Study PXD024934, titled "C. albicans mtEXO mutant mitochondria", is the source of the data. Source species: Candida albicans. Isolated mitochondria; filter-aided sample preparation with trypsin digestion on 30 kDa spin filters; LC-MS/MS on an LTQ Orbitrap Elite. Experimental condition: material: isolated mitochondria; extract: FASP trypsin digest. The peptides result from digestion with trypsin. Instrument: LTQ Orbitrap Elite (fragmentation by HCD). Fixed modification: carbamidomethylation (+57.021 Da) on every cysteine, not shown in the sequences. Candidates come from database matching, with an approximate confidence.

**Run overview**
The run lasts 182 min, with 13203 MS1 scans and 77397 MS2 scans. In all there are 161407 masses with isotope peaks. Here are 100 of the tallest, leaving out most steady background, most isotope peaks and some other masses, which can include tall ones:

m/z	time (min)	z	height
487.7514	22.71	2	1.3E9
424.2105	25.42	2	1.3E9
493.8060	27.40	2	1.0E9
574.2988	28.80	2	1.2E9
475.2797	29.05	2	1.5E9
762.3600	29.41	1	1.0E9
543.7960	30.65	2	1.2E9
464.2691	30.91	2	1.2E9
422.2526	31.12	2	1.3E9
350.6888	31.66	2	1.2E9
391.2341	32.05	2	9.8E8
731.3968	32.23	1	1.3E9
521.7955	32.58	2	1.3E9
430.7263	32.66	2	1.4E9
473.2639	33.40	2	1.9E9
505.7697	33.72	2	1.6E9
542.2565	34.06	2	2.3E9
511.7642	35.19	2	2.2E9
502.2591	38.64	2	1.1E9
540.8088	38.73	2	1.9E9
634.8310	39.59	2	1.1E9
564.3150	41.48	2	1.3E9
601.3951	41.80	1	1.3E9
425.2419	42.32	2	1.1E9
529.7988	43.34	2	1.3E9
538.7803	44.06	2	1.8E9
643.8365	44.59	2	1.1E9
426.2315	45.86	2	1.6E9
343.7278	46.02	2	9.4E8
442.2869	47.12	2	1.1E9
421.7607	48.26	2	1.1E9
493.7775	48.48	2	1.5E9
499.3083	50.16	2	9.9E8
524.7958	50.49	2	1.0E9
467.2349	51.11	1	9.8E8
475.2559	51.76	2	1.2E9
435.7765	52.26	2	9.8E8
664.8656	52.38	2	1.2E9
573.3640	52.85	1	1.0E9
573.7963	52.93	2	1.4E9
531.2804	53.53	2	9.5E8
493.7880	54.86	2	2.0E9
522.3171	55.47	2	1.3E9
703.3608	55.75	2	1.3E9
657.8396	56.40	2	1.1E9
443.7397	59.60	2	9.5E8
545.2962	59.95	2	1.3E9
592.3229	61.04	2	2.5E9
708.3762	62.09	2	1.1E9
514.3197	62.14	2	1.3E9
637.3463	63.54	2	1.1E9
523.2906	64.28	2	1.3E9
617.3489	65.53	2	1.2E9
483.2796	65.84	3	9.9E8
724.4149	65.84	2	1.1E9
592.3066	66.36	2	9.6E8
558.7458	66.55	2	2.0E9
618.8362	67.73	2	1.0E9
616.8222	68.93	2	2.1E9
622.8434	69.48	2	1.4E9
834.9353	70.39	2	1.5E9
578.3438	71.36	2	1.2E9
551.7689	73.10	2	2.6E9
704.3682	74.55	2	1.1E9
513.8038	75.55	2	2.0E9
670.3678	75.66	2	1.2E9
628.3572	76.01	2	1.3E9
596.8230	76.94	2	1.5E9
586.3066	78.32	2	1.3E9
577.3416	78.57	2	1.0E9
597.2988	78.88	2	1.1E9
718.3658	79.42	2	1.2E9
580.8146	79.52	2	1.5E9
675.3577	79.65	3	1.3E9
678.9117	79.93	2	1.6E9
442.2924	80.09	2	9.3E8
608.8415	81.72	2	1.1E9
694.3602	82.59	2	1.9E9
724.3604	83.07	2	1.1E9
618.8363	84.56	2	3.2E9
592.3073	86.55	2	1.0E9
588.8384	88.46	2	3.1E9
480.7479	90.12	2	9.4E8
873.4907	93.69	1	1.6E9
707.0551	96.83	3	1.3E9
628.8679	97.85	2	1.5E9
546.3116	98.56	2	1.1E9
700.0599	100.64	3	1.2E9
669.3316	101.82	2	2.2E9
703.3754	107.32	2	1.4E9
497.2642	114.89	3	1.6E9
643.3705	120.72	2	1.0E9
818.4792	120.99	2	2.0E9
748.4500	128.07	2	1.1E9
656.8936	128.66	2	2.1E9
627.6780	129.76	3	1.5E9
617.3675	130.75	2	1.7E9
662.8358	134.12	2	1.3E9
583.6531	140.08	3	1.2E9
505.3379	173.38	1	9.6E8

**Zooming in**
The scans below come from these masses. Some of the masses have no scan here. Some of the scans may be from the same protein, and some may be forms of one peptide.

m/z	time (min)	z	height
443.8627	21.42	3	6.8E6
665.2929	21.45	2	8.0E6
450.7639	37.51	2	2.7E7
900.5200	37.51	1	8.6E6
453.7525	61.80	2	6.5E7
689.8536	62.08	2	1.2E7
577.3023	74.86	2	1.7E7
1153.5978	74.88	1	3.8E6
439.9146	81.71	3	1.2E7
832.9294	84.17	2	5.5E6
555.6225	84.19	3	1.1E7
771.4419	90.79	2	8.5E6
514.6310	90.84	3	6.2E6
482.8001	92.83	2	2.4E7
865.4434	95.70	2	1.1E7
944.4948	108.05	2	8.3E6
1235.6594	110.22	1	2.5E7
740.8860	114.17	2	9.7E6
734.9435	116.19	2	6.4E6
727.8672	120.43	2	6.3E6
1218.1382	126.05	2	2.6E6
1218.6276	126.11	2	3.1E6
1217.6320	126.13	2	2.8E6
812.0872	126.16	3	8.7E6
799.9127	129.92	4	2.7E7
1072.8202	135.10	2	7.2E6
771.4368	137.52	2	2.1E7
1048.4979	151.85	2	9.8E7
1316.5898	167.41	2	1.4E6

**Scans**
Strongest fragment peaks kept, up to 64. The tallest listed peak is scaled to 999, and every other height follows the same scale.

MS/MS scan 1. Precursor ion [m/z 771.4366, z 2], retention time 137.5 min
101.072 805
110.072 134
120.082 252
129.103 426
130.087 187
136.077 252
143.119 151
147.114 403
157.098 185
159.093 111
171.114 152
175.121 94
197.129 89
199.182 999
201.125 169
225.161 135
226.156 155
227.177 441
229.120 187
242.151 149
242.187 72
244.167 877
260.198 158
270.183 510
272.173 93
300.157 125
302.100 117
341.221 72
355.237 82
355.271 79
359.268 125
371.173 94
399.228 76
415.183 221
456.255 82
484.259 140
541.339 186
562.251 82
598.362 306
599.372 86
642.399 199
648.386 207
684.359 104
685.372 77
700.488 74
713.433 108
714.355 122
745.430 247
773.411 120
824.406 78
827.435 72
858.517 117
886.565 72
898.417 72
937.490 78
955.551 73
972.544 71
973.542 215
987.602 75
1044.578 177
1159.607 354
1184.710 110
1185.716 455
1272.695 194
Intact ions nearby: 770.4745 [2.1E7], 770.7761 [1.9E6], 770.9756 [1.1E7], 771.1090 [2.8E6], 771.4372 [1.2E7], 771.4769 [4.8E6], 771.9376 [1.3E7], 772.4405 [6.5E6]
Annotated peaks:
244.167 → y2
270.183 → b3
129.103 → a2
147.114 → y1
1159.607 → y11
598.362 → y6
120.082 → Imm-F
745.430 → y7
415.183 → int LDAD
973.542 → y9
1272.695 → y12
130.087 → y1-NH3
541.339 → y5
157.098 → b2
1044.578 → y10
226.156 → y2-H2O
300.157 → int LDA
302.100 → int DAD
858.517 → y8
684.359 → b7
399.228 → int GILD
242.187 → a3
Candidate sequences: {"VGILDADIFGPSIPK": 0.99}
Protein: Iron-sulfur protein IND1 (CAALFM_C200810CA, Q5AD24)

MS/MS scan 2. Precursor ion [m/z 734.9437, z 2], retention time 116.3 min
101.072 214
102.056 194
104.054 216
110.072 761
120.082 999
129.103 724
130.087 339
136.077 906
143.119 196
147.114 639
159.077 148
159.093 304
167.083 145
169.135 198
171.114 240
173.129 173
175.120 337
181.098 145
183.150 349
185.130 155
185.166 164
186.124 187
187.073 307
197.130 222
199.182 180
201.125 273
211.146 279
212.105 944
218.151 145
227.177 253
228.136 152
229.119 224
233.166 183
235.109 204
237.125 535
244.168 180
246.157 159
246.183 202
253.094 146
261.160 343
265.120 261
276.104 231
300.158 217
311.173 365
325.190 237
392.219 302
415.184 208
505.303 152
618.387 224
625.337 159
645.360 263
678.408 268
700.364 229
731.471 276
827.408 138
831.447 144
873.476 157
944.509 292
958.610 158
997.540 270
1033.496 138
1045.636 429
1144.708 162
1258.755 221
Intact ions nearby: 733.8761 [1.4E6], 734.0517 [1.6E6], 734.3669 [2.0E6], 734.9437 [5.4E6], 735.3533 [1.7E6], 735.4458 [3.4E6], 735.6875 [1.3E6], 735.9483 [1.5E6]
Annotated peaks:
129.103 → y1-H2O
147.114 → y1
1045.636 → y10
311.173 → int PNV
183.150 → a2
130.087 → y1-NH3
392.219 → y4
211.146 → b2
731.471 → y7
201.125 → y2-NH3
678.408 → y13++
325.190 → b3
618.387 → y6
1258.755 → y12
1144.708 → y11
625.337 → b6
958.610 → y9
505.303 → y5
218.151 → y2
Candidate sequences: {"IPNVSNIILISSAK": 0.99}
Protein: Iron-sulfur protein IND1 (CAALFM_C200810CA, Q5AD24)

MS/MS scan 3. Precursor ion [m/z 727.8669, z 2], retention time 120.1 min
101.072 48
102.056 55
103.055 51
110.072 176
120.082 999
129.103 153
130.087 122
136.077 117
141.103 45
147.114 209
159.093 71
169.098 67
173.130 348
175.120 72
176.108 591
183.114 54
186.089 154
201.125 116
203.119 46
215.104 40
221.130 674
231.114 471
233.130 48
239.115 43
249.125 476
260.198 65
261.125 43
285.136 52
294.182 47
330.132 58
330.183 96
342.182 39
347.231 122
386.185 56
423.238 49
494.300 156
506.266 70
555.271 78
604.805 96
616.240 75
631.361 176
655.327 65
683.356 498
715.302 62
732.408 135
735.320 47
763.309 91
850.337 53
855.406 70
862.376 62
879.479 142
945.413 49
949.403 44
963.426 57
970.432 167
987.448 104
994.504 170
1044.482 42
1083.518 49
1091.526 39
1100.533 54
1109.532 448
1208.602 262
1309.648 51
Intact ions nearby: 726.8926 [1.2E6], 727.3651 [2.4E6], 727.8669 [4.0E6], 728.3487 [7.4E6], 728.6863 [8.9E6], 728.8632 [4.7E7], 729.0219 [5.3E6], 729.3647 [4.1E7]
Annotated peaks:
120.082 → Imm-F
147.114 → y1
186.089 → b2
129.103 → y1-H2O
130.087 → y1-NH3
159.093 → Imm-W
506.266 → y4
101.072 → Imm-Q
294.182 → y2
Candidate sequences: {"GQLQFSWTPDFK selected as M+1": 0.20, "ISSNNTNNVYSLK selected as M+1": 0.05}
Protein: Tubulin tyrosine ligase (CAALFM_C401730CA, A0A1D8PLC3), if the peptide is right

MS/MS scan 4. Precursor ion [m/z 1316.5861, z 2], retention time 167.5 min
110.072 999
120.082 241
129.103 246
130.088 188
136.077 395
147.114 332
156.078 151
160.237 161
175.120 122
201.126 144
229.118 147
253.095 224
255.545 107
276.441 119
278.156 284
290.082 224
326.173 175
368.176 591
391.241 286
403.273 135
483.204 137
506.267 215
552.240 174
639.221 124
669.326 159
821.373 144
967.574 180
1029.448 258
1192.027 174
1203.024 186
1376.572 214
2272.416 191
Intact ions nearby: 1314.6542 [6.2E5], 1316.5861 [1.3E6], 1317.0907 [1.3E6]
Annotated peaks: -
Candidate sequences: unknown

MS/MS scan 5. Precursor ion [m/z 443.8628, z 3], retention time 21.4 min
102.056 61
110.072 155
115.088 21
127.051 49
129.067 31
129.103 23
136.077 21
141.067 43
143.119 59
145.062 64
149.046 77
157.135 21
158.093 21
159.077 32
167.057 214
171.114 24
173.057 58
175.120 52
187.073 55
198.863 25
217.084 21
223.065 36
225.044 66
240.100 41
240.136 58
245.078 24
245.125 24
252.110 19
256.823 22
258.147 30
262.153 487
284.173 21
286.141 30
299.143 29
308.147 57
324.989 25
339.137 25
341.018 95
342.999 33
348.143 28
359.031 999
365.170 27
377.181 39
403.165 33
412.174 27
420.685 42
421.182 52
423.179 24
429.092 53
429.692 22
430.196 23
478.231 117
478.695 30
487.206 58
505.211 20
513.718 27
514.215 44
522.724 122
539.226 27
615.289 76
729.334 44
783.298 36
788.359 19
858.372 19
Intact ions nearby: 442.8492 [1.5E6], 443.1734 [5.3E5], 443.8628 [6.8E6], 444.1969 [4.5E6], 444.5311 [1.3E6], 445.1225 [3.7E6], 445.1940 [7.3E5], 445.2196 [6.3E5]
Annotated peaks:
262.153 → y2
110.072 → Imm-H
522.724 → y9++
478.231 → y4
615.289 → y5
145.062 → a2
102.056 → Imm-E
143.119 → int GL-CO
173.057 → b2
487.206 → y8++
308.147 → y5++
187.073 → int AD
421.182 → y7-NH3++
175.120 → y1
729.334 → y6
514.215 → y9-NH3++
420.685 → y7-H2O++
377.181 → y3
159.077 → int AD-CO
258.147 → a3
286.141 → b3
478.695 → y8-NH3++
299.143 → y5-H2O++
365.170 → y6++
513.718 → y9-H2O++
245.125 → y2-NH3
245.078 → int DE
171.114 → int GL
430.196 → y7++ isotope
429.692 → y7++
158.093 → y1-NH3
217.084 → int TD
858.372 → y7
252.110 → int NH
Candidate sequences: {"DGLADENHTDSR": 0.99}
Protein: Tubulin tyrosine ligase (CAALFM_C401730CA, A0A1D8PLC3)

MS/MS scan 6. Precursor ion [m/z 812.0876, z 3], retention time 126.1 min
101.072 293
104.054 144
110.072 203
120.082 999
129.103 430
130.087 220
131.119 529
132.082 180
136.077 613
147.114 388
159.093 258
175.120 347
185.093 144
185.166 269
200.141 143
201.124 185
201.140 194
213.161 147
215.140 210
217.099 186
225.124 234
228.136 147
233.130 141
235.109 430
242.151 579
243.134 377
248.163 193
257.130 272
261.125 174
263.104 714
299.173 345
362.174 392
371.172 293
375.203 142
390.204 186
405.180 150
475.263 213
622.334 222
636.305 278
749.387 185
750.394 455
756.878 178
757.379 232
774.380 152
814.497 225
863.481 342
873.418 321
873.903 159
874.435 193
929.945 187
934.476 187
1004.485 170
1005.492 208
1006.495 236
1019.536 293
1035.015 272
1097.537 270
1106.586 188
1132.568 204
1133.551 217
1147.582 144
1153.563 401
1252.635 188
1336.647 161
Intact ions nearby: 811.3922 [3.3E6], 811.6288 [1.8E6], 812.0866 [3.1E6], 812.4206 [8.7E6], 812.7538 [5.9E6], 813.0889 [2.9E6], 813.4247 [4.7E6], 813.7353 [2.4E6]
Annotated peaks:
120.082 → Imm-F
242.151 → b2
129.103 → y1-H2O
1153.563 → y9
147.114 → y1
299.173 → b3
101.072 → Imm-Q
636.305 → y5
1006.495 → y8
225.124 → b2-NH3
130.087 → y1-NH3
248.163 → y2
1252.635 → y10
749.387 → y6
405.180 → int FEQ
375.203 → y6++
Candidate sequences: {"LQGLADNDKNIVFEQICDITK": 0.90}
Protein: Tubulin tyrosine ligase (CAALFM_C401730CA, A0A1D8PLC3)

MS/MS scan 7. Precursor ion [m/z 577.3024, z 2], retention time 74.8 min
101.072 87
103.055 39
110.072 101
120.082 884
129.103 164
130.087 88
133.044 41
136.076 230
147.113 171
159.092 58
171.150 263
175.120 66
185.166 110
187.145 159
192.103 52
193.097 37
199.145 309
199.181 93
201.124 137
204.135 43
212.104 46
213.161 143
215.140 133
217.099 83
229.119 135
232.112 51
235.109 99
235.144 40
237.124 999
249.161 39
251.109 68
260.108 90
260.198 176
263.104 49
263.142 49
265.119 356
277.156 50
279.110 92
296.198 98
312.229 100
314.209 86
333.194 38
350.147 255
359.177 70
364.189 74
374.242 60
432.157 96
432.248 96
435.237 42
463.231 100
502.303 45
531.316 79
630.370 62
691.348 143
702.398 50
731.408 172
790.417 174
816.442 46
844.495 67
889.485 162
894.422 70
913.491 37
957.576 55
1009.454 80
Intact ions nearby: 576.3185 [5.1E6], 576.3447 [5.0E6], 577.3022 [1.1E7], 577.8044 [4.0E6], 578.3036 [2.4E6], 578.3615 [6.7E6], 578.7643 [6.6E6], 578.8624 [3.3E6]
Annotated peaks:
237.124 → a2
265.119 → b2
136.076 → Imm-Y
260.198 → y2
790.417 → y7
147.113 → y1
129.103 → y1-H2O
889.485 → y8
691.348 → y6
432.248 → y4
432.157 → int CVGD
130.087 → y1-NH3
531.316 → y5
364.189 → b3
359.177 → int VVC
133.044 → Imm-C(cam)
Candidate sequences: {"TYVVCVGDLK": 0.99}
Protein: Tubulin tyrosine ligase (CAALFM_C401730CA, A0A1D8PLC3)

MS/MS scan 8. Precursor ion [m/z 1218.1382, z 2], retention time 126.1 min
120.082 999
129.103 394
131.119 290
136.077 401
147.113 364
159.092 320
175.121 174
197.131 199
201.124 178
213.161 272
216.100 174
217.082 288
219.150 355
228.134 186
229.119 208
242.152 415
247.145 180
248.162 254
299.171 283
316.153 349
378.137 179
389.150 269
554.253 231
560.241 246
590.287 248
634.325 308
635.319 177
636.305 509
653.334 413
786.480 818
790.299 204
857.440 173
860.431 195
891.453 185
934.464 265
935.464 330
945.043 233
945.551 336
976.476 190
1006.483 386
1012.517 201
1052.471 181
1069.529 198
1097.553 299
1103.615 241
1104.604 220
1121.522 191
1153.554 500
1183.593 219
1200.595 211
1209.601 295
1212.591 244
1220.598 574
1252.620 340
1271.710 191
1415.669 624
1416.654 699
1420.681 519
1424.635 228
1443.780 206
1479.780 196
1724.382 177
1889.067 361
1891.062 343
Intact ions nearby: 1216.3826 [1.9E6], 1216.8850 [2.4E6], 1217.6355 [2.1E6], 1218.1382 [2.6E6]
Annotated peaks:
120.082 → Imm-F
636.305 → y5
1153.554 → y9
242.152 → b2
129.103 → y1-H2O
1006.483 → y8
147.113 → y1
1252.620 → y10
299.171 → b3
389.150 → int ICD
248.162 → y2
1069.529 → b10
860.431 → y7-NH3
976.476 → y16++
891.453 → b16-NH3++
Candidate sequences: {"LQGLADNDKNIVFEQICDITK selected as M+1": 0.85}
Protein: Tubulin tyrosine ligase (CAALFM_C401730CA, A0A1D8PLC3)

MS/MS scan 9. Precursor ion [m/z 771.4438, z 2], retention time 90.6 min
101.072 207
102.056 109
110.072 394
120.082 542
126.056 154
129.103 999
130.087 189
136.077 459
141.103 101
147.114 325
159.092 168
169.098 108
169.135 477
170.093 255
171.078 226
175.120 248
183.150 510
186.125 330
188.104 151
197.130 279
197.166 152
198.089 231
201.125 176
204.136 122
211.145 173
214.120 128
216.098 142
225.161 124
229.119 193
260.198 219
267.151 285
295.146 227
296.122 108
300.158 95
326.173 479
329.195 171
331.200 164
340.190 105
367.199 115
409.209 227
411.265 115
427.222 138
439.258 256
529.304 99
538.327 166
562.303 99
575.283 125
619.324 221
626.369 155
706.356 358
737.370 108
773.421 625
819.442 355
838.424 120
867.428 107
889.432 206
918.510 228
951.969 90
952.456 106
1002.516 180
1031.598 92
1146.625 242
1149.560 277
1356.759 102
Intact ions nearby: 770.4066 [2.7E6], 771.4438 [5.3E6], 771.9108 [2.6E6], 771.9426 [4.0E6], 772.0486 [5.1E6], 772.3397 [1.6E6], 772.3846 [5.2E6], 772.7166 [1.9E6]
Annotated peaks:
129.103 → y1-H2O
120.082 → Imm-F
326.173 → int PID
706.356 → y7
819.442 → y8
186.125 → b2
147.114 → y1
439.258 → int PIDL
1146.625 → y11
918.510 → y9
619.324 → y6
130.087 → y1-NH3
538.327 → int PIDLV
204.136 → y2
169.098 → b2-NH3
1356.759 → y13
562.303 → y5
1031.598 → y10
Candidate sequences: {"GKPIDLVISGPNFGK": 0.99}
Protein: Tubulin tyrosine ligase (CAALFM_C401730CA, A0A1D8PLC3)

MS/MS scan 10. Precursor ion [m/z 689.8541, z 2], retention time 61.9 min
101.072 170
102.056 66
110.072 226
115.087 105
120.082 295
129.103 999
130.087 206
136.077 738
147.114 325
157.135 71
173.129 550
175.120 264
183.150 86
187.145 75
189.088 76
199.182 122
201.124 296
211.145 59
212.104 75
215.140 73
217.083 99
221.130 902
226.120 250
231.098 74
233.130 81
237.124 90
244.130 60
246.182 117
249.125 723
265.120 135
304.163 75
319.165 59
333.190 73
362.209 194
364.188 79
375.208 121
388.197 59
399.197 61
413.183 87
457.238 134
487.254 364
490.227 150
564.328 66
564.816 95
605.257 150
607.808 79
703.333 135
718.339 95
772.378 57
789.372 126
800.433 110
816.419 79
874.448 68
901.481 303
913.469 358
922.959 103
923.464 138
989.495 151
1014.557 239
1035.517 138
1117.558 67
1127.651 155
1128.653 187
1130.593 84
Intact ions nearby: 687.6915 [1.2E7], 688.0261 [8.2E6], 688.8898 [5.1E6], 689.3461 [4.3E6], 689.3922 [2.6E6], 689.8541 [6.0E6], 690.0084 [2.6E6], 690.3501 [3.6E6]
Annotated peaks:
129.103 → y1-H2O
136.077 → Imm-Y
173.129 → a2
487.254 → y4
913.469 → y8
147.114 → y1
201.124 → b2
130.087 → y1-NH3
703.333 → y6
457.238 → y8++
364.188 → b3
816.419 → y7
102.056 → Imm-E
Candidate sequences: {"SIYTPLSEPNEK selected as M+1": 0.99}
Protein: Tubulin tyrosine ligase (CAALFM_C401730CA, A0A1D8PLC3)

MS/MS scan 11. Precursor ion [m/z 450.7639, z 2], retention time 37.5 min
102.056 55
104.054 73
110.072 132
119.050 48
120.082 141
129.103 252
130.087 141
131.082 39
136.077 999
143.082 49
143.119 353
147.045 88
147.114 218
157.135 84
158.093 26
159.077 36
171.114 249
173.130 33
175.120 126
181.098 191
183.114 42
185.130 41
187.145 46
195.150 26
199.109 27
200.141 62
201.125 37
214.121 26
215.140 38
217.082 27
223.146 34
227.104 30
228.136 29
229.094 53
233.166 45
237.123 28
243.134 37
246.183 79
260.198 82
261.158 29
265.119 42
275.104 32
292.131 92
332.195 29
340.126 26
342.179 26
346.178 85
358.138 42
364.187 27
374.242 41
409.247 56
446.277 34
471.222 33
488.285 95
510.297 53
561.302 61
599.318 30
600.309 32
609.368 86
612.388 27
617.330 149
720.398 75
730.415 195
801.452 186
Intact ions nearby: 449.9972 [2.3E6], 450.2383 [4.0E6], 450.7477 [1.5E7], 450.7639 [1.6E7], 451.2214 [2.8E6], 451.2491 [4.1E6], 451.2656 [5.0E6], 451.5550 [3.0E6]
Annotated peaks:
143.119 → a2
129.103 → y1-H2O
171.114 → b2
147.114 → y1
730.415 → y6
801.452 → y7
617.330 → y5
130.087 → y1-NH3
488.285 → y4
260.198 → y2
102.056 → Imm-E
358.138 → int ENN
374.242 → y3
471.222 → int LENN
599.318 → y5-H2O
340.126 → int ENN-H2O
342.179 → int NNL
Candidate sequences: {"VALENNLK": 0.99}
Protein: Iron-sulfur protein IND1 (CAALFM_C200810CA, Q5AD24)

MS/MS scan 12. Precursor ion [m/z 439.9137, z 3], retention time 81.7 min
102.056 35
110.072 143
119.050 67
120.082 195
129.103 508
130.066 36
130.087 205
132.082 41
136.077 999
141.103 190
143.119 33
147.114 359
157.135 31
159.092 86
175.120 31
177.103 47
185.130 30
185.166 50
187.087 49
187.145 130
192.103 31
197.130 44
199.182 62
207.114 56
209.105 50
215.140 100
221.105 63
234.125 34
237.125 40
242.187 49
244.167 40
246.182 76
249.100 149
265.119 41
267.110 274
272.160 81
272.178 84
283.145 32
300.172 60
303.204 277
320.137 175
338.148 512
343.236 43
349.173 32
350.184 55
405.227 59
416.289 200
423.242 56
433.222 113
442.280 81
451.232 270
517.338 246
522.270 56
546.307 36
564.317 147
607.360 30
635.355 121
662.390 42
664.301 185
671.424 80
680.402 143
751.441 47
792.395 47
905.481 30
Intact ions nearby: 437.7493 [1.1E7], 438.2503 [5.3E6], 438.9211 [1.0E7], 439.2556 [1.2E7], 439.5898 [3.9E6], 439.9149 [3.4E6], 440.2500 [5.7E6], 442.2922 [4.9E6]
Annotated peaks:
129.103 → y1-H2O
147.114 → y1
130.087 → y1-NH3
664.301 → y6
159.092 → Imm-W
272.178 → a2
300.172 → b2
792.395 → y7
349.173 → y3
905.481 → y8
Candidate sequences: {"LWILKPSMSDK": 0.90}
Protein: Tubulin tyrosine ligase (CAALFM_C401730CA, A0A1D8PLC3)
Probably mixed in: EHALLAYTLGVK/3 at m/z 438.92, with y2 246.182, b2 267.110, y3 303.204, b3 338.148, y4 416.289, b4 451.232, y5 517.338, b5 564.317, b6 635.355, y6 680.402, y7 751.441

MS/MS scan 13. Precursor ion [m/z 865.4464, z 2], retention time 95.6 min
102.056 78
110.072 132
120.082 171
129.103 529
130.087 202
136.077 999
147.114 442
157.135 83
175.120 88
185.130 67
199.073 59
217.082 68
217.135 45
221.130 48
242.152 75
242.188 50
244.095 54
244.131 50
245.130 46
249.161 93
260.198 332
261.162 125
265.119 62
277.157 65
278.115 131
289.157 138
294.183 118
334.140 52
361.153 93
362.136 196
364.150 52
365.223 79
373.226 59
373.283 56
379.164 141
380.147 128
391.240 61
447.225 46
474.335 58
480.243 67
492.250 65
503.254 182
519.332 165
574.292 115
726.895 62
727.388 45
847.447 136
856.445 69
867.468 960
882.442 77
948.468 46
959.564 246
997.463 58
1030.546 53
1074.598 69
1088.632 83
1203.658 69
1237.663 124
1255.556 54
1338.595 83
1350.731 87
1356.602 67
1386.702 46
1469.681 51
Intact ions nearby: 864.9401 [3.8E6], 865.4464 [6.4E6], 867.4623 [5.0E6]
Annotated peaks:
136.077 → Imm-Y
129.103 → y1-H2O
147.114 → y1
959.564 → y8
130.087 → y1-NH3
362.136 → b3-H2O
120.082 → Imm-F
519.332 → y4
380.147 → b3
1237.663 → y10
1350.731 → y11
102.056 → a1
1074.598 → y9
856.445 → prec-H2O++
217.082 → b2
199.073 → b2-H2O
373.226 → int PFK
Candidate sequences: {"ESYIYDPITEPFKK": 0.95}
Protein: Tubulin tyrosine ligase (CAALFM_C401730CA, A0A1D8PLC3)
Probably mixed in: GGYTFDKLDEETILK/2 at m/z 864.94, with y2 260.198, b3 278.115, y3 373.283, b4 379.164, y4 474.335, y7 847.447, b8 882.442, b9 997.463, y9 1088.632, y10 1203.658, b11 1255.556, b12 1356.602, b13 1469.681

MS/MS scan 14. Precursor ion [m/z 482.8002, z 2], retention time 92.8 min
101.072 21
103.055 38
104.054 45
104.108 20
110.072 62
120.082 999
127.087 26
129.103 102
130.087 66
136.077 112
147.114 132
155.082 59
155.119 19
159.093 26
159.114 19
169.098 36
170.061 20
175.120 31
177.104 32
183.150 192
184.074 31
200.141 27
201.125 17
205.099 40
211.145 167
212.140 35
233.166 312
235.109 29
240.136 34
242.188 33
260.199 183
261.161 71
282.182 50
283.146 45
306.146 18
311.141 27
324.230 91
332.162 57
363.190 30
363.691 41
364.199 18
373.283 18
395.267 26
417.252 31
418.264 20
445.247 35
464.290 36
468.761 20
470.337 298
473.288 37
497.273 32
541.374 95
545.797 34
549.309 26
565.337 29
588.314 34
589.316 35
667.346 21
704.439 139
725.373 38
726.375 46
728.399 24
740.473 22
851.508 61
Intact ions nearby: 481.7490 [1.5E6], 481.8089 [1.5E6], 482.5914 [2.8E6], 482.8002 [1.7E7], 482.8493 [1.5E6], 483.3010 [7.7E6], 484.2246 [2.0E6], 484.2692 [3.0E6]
Annotated peaks:
120.082 → Imm-F
233.166 → a2
470.337 → y4
183.150 → int PI-CO
260.199 → y2
211.145 → int PI
704.439 → y6
147.114 → y1
136.077 → Imm-Y
129.103 → y1-H2O
541.374 → y5
324.230 → int PIL
261.161 → b2
130.087 → y1-NH3
851.508 → y7
332.162 → int YAP
282.182 → int API
283.146 → int FY-CO
169.098 → int AP
445.247 → int YAPI
242.188 → y2-H2O
235.109 → int YA
311.141 → int FY
395.267 → int APIL
373.283 → y3
Candidate sequences: {"IFYAPILK": 0.99}
Protein: Tubulin tyrosine ligase (CAALFM_C401730CA, A0A1D8PLC3)

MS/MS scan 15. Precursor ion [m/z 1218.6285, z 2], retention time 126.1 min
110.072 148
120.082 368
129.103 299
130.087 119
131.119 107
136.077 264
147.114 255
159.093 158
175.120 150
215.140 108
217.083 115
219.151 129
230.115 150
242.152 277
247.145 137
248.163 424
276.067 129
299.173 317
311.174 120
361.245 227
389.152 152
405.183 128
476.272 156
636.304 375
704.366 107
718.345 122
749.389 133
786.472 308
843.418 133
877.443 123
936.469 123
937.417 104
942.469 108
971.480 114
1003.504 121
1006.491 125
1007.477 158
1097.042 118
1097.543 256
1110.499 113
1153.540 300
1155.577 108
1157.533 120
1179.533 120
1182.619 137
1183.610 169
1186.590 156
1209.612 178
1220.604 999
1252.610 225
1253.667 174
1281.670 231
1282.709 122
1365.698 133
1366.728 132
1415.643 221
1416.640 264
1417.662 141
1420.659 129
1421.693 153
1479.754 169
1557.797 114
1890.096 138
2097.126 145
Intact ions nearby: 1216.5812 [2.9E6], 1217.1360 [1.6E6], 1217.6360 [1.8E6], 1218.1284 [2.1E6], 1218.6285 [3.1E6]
Annotated peaks:
248.163 → y2
636.304 → y5
120.082 → Imm-F
299.173 → b3
1153.540 → y9
129.103 → y1-H2O
242.152 → b2
1097.543 → y19++ isotope
147.114 → y1
1281.670 → b12
361.245 → y3
1252.610 → y10
1479.754 → y12
476.272 → y4
389.152 → int ICD
1182.619 → b11
749.389 → y6
843.418 → b15++
1365.698 → y11
1006.491 → y8
877.443 → y7
130.087 → y1-NH3
1097.042 → y19++
1557.797 → b14
971.480 → b17-NH3++
Candidate sequences: {"LQGLADNDKNIVFEQICDITK selected as M+2": 0.99}
Protein: Tubulin tyrosine ligase (CAALFM_C401730CA, A0A1D8PLC3)

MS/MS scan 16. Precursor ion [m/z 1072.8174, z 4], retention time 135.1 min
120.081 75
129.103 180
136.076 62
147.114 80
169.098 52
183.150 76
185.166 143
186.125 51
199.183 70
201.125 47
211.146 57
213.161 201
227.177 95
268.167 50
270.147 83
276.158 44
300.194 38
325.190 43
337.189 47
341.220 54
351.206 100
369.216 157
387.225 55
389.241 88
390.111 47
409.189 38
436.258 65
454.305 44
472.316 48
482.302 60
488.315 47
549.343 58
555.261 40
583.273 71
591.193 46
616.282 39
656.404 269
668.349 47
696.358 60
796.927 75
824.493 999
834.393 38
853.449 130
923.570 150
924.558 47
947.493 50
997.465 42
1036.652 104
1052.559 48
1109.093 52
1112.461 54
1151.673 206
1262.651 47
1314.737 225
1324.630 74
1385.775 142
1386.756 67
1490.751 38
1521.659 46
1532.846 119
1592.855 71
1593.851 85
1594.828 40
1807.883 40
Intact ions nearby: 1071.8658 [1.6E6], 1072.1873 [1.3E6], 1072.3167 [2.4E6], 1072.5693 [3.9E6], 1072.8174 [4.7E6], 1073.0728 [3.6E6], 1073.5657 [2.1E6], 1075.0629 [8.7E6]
Annotated peaks:
213.161 → b2
129.103 → y1-H2O
369.216 → b4-H2O
185.166 → a2
853.449 → y7
1593.851 → y29-NH3++
147.114 → y1
120.081 → Imm-F
796.927 → y14++
1592.855 → y14
136.076 → Imm-Y
482.302 → b5-H2O
387.225 → b4
1109.093 → y20++
201.125 → y2-NH3
300.194 → b3
Candidate sequences: {"VLSSIPLN(deam)EEICVQSDVGKPIVISDPNSEIAKPYFDIAK selected as M+2": 0.25, "VLSSIPLNEEICVQSDVGKPIVISDPNSEIAKPYFDIAK selected as M+3": 0.25, "VLSSIPLNEEICVQ(deam)SDVGKPIVISDPNSEIAKPYFDIAK selected as M+2": 0.10}
Protein: Iron-sulfur protein IND1 (CAALFM_C200810CA, Q5AD24), if the peptide is right

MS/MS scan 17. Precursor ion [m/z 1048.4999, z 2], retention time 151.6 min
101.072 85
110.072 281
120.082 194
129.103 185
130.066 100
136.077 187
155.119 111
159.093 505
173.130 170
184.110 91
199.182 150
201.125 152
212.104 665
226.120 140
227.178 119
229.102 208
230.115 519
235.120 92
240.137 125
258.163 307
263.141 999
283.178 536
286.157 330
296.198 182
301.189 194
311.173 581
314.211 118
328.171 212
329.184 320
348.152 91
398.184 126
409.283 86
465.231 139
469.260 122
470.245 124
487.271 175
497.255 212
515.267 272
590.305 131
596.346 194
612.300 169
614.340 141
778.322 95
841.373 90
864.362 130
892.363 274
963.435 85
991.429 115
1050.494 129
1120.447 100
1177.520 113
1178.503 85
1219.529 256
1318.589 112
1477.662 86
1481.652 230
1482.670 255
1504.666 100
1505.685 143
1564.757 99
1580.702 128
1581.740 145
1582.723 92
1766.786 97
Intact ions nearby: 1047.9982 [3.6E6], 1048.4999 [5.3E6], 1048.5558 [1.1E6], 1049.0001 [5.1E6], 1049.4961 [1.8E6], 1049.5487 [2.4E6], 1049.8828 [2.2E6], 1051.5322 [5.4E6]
Annotated peaks: -
Candidate sequences: no confident match

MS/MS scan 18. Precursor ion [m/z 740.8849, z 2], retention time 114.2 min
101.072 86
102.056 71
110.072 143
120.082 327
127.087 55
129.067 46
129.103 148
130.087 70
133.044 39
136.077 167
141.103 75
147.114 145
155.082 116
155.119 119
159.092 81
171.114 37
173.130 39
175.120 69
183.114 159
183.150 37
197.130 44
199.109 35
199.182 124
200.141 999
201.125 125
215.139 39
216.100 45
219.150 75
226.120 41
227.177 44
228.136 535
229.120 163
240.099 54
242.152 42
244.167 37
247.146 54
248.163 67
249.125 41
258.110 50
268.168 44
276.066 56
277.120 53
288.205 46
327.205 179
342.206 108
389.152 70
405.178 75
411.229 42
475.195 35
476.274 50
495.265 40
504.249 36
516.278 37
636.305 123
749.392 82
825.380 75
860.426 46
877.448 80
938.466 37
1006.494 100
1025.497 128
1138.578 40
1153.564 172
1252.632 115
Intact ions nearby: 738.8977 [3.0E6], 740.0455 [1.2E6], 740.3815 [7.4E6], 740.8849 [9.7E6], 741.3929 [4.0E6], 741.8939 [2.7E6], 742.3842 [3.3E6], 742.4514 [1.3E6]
Annotated peaks:
200.141 → a2
228.136 → b2
120.082 → Imm-F
327.205 → b3
1153.564 → y9
229.120 → int DI
129.103 → y1-H2O
147.114 → y1
201.125 → int DI-CO
636.305 → y5
1252.632 → y10
1006.494 → y8
101.072 → Imm-Q
749.392 → y6
877.448 → y7
219.150 → int VF-CO
405.178 → int FEQ
102.056 → Imm-E
130.087 → y1-NH3
389.152 → int ICD
248.163 → y2
276.066 → int CD
240.099 → int EQ-H2O
247.146 → int VF
277.120 → int FE
476.274 → y4
258.110 → int EQ
860.426 → y7-NH3
197.130 → int IT-H2O
242.152 → int QI
249.125 → int FE-CO
215.139 → int IT
133.044 → Imm-C(cam)
504.249 → int VFEQ
Candidate sequences: {"NIVFEQICDITK selected as M+1": 0.99}
Protein: Tubulin tyrosine ligase (CAALFM_C401730CA, A0A1D8PLC3)

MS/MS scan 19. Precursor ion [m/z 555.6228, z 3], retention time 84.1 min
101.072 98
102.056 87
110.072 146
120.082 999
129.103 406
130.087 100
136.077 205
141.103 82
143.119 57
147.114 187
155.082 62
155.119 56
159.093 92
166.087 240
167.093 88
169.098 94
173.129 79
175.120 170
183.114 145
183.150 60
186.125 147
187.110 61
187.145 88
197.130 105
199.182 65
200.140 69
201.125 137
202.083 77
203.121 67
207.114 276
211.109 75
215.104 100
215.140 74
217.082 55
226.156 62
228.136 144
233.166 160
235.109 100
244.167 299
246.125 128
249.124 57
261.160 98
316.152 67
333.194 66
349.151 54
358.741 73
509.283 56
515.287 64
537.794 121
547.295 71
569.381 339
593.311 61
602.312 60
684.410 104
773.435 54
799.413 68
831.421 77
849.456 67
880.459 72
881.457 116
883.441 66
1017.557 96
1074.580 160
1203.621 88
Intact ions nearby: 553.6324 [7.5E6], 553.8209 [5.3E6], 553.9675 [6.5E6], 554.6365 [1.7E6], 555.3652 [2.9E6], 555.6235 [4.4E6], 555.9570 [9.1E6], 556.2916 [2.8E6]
Annotated peaks:
120.082 → Imm-F
129.103 → y1-H2O
244.167 → y2
147.114 → y1
1074.580 → y9
228.136 → b2
537.794 → y9++
130.087 → y1-NH3
1017.557 → y8
1203.621 → y10
102.056 → Imm-E
211.109 → b2-NH3
200.140 → a2
226.156 → y2-H2O
187.110 → y3++
593.311 → y10-H2O++
602.312 → y10++
509.283 → y8++
773.435 → y6
349.151 → int NSF
Candidate sequences: {"INSFEGPFFRPEPK": 0.99}
Protein: Tubulin tyrosine ligase (CAALFM_C401730CA, A0A1D8PLC3)

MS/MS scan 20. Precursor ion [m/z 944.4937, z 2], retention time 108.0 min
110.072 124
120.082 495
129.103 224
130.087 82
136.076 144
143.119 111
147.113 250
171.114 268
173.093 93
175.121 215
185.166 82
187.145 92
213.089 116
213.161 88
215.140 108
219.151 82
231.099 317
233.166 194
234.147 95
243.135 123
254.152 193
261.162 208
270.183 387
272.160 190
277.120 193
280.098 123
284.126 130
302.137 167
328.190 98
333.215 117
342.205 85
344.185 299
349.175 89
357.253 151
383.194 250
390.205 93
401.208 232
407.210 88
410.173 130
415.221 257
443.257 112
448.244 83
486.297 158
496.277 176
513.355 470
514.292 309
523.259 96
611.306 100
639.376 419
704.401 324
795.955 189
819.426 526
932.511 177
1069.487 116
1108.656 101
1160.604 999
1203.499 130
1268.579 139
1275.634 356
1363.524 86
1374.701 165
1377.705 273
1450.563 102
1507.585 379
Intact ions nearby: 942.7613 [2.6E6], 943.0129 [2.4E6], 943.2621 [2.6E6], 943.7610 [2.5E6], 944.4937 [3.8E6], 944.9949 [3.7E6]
Annotated peaks:
1160.604 → y11
819.426 → y8
1275.634 → y12
704.401 → y7
514.292 → b5
344.185 → int TEL
171.114 → b2
415.221 → int ATEL
383.194 → b4-H2O
147.113 → y1
401.208 → b4
129.103 → y1-H2O
254.152 → b3-H2O
272.160 → b3
932.511 → y9
496.277 → b5-H2O
302.137 → int ATE
1374.701 → y13
486.297 → a5
284.126 → int ATE-H2O
333.215 → y3
143.119 → a2
328.190 → int LVD
342.205 → int ELV
130.087 → y1-NH3
Candidate sequences: {"VATELVDPMIN(deam)GNSLSVK": 0.98}
Protein: Tubulin tyrosine ligase (CAALFM_C401730CA, A0A1D8PLC3)

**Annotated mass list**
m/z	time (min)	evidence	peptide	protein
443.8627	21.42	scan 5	DGLADENHTDSR	Tubulin tyrosine ligase (A0A1D8PLC3)
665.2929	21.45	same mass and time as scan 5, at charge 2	DGLADENHTDSR	Tubulin tyrosine ligase (A0A1D8PLC3)
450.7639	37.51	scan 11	VALENNLK	Iron-sulfur protein IND1 (Q5AD24)
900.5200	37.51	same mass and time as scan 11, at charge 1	VALENNLK	Iron-sulfur protein IND1 (Q5AD24)
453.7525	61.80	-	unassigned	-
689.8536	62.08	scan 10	SIYTPLSEPNEK selected as M+1	Tubulin tyrosine ligase (A0A1D8PLC3)
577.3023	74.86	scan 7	TYVVCVGDLK	Tubulin tyrosine ligase (A0A1D8PLC3)
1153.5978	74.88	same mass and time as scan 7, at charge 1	TYVVCVGDLK	Tubulin tyrosine ligase (A0A1D8PLC3)
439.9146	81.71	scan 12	LWILKPSMSDK	Tubulin tyrosine ligase (A0A1D8PLC3)
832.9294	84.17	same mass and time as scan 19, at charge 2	INSFEGPFFRPEPK	Tubulin tyrosine ligase (A0A1D8PLC3)
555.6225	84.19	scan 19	INSFEGPFFRPEPK	Tubulin tyrosine ligase (A0A1D8PLC3)
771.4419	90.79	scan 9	GKPIDLVISGPNFGK	Tubulin tyrosine ligase (A0A1D8PLC3)
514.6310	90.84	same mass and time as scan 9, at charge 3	GKPIDLVISGPNFGK	Tubulin tyrosine ligase (A0A1D8PLC3)
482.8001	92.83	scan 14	IFYAPILK	Tubulin tyrosine ligase (A0A1D8PLC3)
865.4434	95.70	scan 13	ESYIYDPITEPFKK	Tubulin tyrosine ligase (A0A1D8PLC3)
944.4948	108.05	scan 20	VATELVDPMIN(deam)GNSLSVK	Tubulin tyrosine ligase (A0A1D8PLC3)
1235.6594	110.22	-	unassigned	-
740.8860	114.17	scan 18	NIVFEQICDITK selected as M+1	Tubulin tyrosine ligase (A0A1D8PLC3)
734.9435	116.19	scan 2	IPNVSNIILISSAK	Iron-sulfur protein IND1 (Q5AD24)
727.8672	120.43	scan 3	GQLQFSWTPDFK selected as M+1 (only a guess)	Tubulin tyrosine ligase (A0A1D8PLC3), if the peptide is right
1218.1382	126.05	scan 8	LQGLADNDKNIVFEQICDITK selected as M+1	Tubulin tyrosine ligase (A0A1D8PLC3)
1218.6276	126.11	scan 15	LQGLADNDKNIVFEQICDITK selected as M+2	Tubulin tyrosine ligase (A0A1D8PLC3)
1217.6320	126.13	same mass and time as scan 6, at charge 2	LQGLADNDKNIVFEQICDITK	Tubulin tyrosine ligase (A0A1D8PLC3)
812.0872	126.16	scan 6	LQGLADNDKNIVFEQICDITK	Tubulin tyrosine ligase (A0A1D8PLC3)
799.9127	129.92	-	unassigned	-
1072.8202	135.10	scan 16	VLSSIPLN(deam)EEICVQSDVGKPIVISDPNSEIAKPYFDIAK selected as M+2 (only a guess)	Iron-sulfur protein IND1 (Q5AD24), if the peptide is right
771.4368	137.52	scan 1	VGILDADIFGPSIPK	Iron-sulfur protein IND1 (Q5AD24)
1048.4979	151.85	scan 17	unassigned	-
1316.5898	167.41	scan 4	unassigned	-

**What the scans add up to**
- Scans 1, 2 and 11: 3 peptides of Iron-sulfur protein IND1 (CAALFM_C200810CA, Q5AD24). These scans cover residues 51-64, 87-101 and 248-255 of its 300 residues. Scan 16 may belong here too.
- Scans 5, 6, 7, 8, 9, 10, 12, 13, 14, 15, 18, 19 and 20: 11 peptides of Tubulin tyrosine ligase (CAALFM_C401730CA, A0A1D8PLC3). These scans cover residues 75-88, 122-136, 223-230, 235-246, 263-274, 328-341, 451-461, 533-542, 593-613 and 678-695 of its 705 residues. Scan 3 may belong here too.